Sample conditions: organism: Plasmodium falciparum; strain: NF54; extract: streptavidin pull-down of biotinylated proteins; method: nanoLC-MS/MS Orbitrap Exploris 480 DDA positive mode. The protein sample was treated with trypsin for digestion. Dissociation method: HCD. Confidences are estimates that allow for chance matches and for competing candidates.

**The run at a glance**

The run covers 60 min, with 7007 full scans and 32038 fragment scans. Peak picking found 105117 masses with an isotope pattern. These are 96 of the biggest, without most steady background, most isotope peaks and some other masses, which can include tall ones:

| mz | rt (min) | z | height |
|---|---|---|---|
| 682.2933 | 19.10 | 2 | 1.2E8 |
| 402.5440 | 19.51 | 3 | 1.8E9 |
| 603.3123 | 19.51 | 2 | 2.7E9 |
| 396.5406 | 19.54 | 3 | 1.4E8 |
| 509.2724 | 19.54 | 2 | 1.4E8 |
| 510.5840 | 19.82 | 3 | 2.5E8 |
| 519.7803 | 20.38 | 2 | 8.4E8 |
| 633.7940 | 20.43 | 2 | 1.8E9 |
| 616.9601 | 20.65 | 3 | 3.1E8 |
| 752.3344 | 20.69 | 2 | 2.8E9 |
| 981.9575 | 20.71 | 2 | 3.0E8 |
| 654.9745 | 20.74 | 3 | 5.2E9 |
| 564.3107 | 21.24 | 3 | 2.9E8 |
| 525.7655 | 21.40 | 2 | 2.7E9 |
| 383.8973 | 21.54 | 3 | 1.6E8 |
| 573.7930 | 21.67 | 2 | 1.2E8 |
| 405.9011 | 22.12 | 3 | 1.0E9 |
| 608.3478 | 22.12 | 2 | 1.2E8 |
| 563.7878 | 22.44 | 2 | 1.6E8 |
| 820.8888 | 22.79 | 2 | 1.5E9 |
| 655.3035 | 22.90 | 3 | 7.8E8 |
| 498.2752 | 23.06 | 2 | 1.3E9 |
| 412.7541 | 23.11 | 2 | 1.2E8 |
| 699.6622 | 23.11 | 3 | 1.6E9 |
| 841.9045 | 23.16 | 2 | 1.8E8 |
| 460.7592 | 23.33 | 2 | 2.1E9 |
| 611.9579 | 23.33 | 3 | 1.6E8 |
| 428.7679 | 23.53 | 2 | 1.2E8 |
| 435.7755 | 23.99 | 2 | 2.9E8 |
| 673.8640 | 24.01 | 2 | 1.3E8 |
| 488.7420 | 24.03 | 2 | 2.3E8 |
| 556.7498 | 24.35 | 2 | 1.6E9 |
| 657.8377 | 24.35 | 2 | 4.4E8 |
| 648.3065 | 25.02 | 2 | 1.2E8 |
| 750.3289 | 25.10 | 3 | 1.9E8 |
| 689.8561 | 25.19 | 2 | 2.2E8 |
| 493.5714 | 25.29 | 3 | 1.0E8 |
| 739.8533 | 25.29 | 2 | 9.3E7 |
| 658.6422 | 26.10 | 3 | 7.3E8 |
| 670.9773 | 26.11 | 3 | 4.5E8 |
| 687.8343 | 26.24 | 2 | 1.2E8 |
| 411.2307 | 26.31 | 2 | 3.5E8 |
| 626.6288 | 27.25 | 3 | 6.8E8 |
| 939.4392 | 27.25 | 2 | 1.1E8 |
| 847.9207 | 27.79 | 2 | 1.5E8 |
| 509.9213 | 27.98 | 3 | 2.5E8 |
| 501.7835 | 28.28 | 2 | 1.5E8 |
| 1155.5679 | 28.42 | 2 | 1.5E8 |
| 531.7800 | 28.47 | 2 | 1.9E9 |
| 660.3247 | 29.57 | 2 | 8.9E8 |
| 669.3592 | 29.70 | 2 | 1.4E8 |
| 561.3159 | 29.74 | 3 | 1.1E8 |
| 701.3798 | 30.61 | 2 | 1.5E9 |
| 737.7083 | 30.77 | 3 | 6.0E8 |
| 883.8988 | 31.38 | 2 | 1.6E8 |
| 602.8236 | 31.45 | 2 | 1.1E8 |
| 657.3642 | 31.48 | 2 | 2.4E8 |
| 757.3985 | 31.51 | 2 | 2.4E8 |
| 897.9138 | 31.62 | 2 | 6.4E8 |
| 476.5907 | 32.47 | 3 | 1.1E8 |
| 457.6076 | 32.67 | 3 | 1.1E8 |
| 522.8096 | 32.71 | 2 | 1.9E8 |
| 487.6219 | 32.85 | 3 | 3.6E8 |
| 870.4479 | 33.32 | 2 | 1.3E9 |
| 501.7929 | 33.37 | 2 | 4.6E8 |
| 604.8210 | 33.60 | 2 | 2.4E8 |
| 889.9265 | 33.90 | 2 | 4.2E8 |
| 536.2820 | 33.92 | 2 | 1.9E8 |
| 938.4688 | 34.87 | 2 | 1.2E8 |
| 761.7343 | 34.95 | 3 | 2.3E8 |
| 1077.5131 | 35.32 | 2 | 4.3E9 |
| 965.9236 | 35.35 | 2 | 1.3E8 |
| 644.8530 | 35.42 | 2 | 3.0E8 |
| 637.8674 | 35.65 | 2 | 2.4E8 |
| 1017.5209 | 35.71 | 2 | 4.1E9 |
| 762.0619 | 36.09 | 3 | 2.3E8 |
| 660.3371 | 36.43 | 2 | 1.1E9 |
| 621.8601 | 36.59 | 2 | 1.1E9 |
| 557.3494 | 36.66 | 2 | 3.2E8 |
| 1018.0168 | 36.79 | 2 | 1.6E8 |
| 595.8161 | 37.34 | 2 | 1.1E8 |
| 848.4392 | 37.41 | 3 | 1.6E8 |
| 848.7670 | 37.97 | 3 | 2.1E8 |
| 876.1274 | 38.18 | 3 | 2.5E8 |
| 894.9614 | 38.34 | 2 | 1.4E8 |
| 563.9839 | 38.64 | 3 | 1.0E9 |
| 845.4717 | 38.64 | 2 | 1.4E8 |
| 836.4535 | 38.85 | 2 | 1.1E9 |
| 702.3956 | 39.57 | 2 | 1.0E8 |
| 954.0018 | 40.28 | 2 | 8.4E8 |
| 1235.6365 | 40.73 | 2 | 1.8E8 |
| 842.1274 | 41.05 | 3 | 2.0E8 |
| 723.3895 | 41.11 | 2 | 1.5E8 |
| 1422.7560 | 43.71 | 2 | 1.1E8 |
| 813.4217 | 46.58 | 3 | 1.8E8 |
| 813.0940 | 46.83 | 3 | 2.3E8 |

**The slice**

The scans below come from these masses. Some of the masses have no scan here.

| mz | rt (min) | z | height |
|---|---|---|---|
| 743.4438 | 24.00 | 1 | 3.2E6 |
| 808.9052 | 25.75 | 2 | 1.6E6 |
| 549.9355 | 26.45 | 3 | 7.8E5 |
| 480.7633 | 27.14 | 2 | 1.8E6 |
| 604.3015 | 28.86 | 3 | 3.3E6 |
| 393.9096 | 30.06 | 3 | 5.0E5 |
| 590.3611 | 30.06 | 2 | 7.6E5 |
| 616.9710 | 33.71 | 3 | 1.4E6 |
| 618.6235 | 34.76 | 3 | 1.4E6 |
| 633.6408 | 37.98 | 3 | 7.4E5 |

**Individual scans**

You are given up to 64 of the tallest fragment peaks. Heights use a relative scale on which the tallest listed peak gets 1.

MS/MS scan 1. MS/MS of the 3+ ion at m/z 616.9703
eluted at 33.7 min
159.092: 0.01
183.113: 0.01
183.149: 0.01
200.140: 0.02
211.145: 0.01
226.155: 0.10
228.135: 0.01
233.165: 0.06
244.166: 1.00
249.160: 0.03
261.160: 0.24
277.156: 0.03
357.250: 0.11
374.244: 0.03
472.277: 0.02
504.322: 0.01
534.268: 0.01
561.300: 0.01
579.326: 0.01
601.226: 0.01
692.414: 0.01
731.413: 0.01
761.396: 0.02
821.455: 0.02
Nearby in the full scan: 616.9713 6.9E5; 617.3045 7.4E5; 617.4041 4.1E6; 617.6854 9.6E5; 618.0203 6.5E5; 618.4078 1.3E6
Peak assignments: 159.092 (imm(W)), 200.140 (a2), 228.135 (b2), 534.268 (y4), 761.396 (y6)
ID: QVFPSDWDINIYSHK, 0.60

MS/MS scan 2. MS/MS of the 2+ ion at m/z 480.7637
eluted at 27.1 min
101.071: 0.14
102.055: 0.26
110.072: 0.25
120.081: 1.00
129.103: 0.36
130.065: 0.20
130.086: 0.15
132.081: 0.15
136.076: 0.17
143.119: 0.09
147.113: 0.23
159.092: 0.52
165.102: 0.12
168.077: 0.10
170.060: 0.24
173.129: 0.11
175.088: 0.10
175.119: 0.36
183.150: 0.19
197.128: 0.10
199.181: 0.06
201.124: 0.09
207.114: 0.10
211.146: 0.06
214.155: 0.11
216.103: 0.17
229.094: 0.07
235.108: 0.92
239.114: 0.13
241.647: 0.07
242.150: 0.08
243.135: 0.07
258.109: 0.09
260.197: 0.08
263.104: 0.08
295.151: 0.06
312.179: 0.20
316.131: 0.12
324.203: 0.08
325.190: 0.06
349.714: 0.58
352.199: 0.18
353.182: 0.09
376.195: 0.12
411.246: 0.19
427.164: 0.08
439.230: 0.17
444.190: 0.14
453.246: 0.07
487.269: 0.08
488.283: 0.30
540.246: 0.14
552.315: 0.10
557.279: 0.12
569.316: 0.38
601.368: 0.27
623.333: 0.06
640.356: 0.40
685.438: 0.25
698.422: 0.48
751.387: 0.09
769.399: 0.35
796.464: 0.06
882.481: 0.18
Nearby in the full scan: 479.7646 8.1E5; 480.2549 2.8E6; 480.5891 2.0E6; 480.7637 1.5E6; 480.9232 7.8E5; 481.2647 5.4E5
Peak assignments: 120.081 (imm(F)), 129.103 (y1-H2O), 130.086 (y1-NH3), 147.113 (y1), 235.108 (a2), 260.197 (y2), 263.104 (b2), 325.190 (internal PIN), 349.714 (y6(2+)), 439.230 (internal PINN), 488.283 (y4), 552.315 (internal PINNI), 601.368 (y5), 698.422 (y6)
ID: DFPINNIK, 0.85
Another precursor seems to contribute: WEQLLEASAVHR (3+), giving 175.119 (y1), 312.179 (y2), 316.131 (b2), 411.246 (y3), 444.190 (b3), 569.316 (y5), 640.356 (y6), 769.399 (y7), 882.481 (y8)

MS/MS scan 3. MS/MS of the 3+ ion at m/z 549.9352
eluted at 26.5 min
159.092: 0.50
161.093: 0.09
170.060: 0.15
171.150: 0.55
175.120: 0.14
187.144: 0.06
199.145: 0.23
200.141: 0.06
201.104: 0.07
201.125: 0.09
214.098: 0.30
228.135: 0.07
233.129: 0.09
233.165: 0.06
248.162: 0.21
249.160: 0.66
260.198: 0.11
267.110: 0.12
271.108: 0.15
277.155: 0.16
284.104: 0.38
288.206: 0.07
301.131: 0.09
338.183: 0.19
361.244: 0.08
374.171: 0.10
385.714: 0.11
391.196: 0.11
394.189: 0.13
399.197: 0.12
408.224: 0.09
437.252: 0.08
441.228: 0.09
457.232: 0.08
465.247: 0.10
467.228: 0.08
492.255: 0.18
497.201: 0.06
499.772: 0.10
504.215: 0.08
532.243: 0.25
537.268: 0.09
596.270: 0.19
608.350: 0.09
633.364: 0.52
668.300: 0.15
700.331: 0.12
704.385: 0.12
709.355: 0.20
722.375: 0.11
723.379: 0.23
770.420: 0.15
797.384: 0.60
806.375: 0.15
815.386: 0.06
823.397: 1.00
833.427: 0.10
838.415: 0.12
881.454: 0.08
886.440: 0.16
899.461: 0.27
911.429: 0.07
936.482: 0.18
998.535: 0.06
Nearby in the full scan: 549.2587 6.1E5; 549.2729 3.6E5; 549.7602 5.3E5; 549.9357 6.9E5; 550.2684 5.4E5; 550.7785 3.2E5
Peak assignments: 161.093 (a2), 248.162 (y2), 361.244 (y3), 668.300 (b6), 704.385 (y6), 833.427 (y7)
ID: TSLHNDFEDDIITK, 0.90
Another precursor seems to contribute: YLNLEEYR (2+), giving 175.120 (y1), 277.155 (b2), 338.183 (y2), 391.196 (b3), 467.228 (y3), 596.270 (y4), 709.355 (y5), 823.397 (y6), 936.482 (y7)

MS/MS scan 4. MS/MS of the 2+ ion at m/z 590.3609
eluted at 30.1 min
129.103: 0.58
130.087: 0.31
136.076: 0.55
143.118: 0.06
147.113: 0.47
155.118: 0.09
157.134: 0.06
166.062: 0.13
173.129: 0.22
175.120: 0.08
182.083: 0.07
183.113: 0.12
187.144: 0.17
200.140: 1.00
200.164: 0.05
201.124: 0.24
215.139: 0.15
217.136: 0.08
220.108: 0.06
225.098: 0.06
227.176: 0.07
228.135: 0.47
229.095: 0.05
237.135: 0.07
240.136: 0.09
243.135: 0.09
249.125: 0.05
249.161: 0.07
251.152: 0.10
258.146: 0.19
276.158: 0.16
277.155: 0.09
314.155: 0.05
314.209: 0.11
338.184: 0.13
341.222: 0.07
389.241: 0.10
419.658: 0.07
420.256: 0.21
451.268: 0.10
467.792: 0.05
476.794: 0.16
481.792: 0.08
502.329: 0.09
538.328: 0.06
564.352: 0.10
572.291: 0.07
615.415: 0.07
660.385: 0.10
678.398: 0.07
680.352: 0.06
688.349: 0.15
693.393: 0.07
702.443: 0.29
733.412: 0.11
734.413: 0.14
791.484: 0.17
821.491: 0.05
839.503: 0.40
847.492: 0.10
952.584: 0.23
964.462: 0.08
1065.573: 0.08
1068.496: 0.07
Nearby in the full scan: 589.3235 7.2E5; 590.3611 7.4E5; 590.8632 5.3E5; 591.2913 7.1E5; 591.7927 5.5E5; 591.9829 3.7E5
Peak assignments: 129.103 (y1-H2O), 130.087 (y1-NH3), 147.113 (y1), 173.129 (internal SI-CO), 183.113 (internal SI-H2O), 200.140 (a2), 201.124 (internal SI), 215.139 (internal LE-CO), 225.098 (internal HS), 227.176 (internal II), 228.135 (b2), 243.135 (internal LE), 251.152 (internal IH), 258.146 (y2-H2O), 276.158 (y2), 314.209 (internal SIL), 338.184 (internal IHS), 341.222 (b3), 389.241 (y3), 420.256 (y7(2+)), 451.268 (internal IIHS), 467.792 (y8-H2O(2+)), 476.794 (y8(2+)), 502.329 (y4), 615.415 (y5), 660.385 (b6-H2O), 678.398 (b6), 702.443 (y6), 791.484 (b7), 821.491 (y7-H2O), 839.503 (y7), 952.584 (y8)
ID: NIIHSILLEK, 0.99

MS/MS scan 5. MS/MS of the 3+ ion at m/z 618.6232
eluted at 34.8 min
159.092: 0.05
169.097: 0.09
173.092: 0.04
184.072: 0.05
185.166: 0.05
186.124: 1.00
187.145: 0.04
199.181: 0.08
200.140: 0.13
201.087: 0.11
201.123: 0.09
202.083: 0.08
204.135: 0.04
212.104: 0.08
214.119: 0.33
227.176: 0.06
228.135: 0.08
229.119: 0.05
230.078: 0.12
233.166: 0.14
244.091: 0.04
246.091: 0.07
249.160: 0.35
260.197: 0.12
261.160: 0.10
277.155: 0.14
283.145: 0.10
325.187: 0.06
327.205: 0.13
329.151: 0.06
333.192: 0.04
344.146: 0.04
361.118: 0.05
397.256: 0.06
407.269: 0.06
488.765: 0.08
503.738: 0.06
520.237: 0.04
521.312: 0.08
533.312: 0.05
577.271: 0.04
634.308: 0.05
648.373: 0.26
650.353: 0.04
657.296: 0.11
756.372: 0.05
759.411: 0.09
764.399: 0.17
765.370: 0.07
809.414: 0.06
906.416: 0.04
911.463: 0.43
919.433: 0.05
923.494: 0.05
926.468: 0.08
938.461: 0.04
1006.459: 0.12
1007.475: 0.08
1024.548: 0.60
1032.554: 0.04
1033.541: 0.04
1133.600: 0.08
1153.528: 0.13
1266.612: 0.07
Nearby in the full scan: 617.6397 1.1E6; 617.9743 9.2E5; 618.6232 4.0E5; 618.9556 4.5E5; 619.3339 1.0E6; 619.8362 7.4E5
Peak assignments: 202.083 (a2), 230.078 (b2), 329.151 (y5(2+)), 361.118 (b3), 503.738 (y8(2+)), 520.237 (y4), 577.271 (y9(2+)), 657.296 (y5), 756.372 (y6), 919.433 (y7), 1006.459 (y8), 1153.528 (y9), 1266.612 (y10)
ID: NDMNIIFSYVHESER, 0.90

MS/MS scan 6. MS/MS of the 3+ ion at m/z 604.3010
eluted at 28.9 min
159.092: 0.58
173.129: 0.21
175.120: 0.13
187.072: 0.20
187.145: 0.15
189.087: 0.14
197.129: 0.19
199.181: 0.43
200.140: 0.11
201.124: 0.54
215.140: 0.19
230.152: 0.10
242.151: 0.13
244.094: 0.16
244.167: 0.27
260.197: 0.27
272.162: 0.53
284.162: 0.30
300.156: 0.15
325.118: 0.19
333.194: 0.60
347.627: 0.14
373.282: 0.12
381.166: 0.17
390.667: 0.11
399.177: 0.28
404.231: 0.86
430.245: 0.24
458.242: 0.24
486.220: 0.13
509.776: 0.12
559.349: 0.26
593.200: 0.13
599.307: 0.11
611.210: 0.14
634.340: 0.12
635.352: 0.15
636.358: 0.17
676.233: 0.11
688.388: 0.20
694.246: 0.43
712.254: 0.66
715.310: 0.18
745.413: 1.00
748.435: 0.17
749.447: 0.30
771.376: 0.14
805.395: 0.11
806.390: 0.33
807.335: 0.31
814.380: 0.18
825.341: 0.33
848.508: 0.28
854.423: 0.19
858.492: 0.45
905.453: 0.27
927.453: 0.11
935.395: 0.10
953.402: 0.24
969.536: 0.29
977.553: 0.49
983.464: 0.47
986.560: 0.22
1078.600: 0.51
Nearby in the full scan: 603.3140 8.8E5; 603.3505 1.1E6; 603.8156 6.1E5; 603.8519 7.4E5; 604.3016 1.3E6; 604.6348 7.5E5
Peak assignments: 187.145 (y3(2+)), 244.094 (internal GEG), 260.197 (y2), 300.156 (internal IGE), 347.627 (b6-H2O(2+)), 373.282 (y3), 559.349 (y5), 593.200 (b5-H2O), 611.210 (b5), 688.388 (y6), 694.246 (b6-H2O), 712.254 (b6), 745.413 (y7), 807.335 (b7-H2O), 825.341 (b7), 858.492 (y8), 935.395 (b8-H2O), 953.402 (b8), 969.536 (y9-NH3), 986.560 (y9)
ID: EDDHNTIQIGEGELLK, 0.99

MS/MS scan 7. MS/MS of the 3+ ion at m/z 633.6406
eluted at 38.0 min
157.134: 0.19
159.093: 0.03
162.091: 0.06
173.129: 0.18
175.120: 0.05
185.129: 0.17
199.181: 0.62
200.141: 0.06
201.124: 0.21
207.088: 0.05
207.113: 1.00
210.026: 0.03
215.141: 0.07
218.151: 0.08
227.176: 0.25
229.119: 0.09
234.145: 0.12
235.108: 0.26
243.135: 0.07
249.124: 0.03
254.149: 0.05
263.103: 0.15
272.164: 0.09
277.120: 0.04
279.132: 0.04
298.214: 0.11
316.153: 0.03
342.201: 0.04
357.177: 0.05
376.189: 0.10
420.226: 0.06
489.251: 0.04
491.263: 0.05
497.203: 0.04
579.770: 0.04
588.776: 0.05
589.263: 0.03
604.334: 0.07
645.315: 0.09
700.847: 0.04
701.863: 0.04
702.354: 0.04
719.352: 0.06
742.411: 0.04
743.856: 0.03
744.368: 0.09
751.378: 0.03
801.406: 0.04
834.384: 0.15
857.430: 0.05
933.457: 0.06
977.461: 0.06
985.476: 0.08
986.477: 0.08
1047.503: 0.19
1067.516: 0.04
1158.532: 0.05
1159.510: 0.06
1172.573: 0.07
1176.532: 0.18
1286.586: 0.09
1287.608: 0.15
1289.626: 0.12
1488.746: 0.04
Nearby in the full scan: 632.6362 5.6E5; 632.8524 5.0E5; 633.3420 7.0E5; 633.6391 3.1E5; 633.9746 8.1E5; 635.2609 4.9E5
Peak assignments: 200.141 (y2-H2O), 201.124 (y2-NH3), 207.113 (a2), 215.141 (internal LE-CO), 218.151 (y2), 229.119 (internal DI), 235.108 (b2), 243.135 (internal LE), 263.103 (internal FD), 342.201 (internal DIL), 357.177 (internal LEN), 376.189 (internal FDI), 497.203 (b4), 579.770 (y10-H2O(2+)), 588.776 (y10(2+)), 604.334 (y5), 645.315 (y11(2+)), 701.863 (y12(2+)), 719.352 (y6), 834.384 (y7), 933.457 (y8), 1047.503 (y9), 1158.532 (y10-H2O), 1159.510 (y10-NH3), 1176.532 (y10), 1289.626 (y11)
ID: SFFDILENVDDEKEAK, 0.99
Another precursor seems to contribute: LIALSIDSVEDHLAWSK (3+), giving 227.176 (b2), 234.145 (y2), 298.214 (b3), 420.226 (y3), 491.263 (y4), 985.476 (y8)

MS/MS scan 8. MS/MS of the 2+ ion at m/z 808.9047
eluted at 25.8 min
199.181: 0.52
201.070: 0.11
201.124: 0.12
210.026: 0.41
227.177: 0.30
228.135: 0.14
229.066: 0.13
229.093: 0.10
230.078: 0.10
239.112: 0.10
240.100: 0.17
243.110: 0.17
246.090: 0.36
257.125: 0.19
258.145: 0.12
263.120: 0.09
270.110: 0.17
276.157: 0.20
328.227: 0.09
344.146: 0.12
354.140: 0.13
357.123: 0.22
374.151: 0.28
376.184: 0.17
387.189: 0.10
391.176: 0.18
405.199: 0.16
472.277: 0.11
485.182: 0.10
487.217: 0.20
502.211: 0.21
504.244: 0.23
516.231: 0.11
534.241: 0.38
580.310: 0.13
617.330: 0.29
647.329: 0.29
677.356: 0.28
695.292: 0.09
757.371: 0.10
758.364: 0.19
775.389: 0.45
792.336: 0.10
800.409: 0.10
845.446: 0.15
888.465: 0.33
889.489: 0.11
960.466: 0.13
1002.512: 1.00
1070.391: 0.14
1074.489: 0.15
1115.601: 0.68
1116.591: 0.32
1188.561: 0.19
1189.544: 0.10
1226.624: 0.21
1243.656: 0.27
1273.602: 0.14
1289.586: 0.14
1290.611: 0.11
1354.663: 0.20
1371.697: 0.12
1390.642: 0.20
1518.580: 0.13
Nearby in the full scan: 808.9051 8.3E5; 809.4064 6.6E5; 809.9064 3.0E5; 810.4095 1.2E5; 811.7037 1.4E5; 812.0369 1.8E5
Peak assignments: 228.135 (internal IN), 229.066 (b2-NH3), 243.110 (internal NQ), 246.090 (b2), 257.125 (internal QQ), 258.145 (y2-H2O), 276.157 (y2), 357.123 (b3-NH3), 374.151 (b3), 387.189 (y3-H2O), 405.199 (y3), 485.182 (b4-NH3), 502.211 (b4), 516.231 (y4-H2O), 534.241 (y4), 647.329 (y5), 677.356 (y11-H2O(2+)), 757.371 (y6-H2O), 758.364 (y6-NH3), 775.389 (y6), 888.465 (y7), 1002.512 (y8), 1115.601 (y9), 1226.624 (y10-NH3), 1243.656 (y10), 1354.663 (y11-NH3), 1371.697 (y11)
ID: MNQQINIQLEEEK, 0.99

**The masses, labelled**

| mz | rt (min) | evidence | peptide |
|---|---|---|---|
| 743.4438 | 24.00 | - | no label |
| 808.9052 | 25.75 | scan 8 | MNQQINIQLEEEK |
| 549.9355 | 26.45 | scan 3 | TSLHNDFEDDIITK |
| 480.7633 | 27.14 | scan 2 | DFPINNIK |
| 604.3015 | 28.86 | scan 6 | EDDHNTIQIGEGELLK |
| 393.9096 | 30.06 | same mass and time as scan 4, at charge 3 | NIIHSILLEK |
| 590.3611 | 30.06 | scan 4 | NIIHSILLEK |
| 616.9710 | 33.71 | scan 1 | QVFPSDWDINIYSHK (uncertain) |
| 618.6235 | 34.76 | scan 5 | NDMNIIFSYVHESER |
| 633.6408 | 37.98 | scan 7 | SFFDILENVDDEKEAK |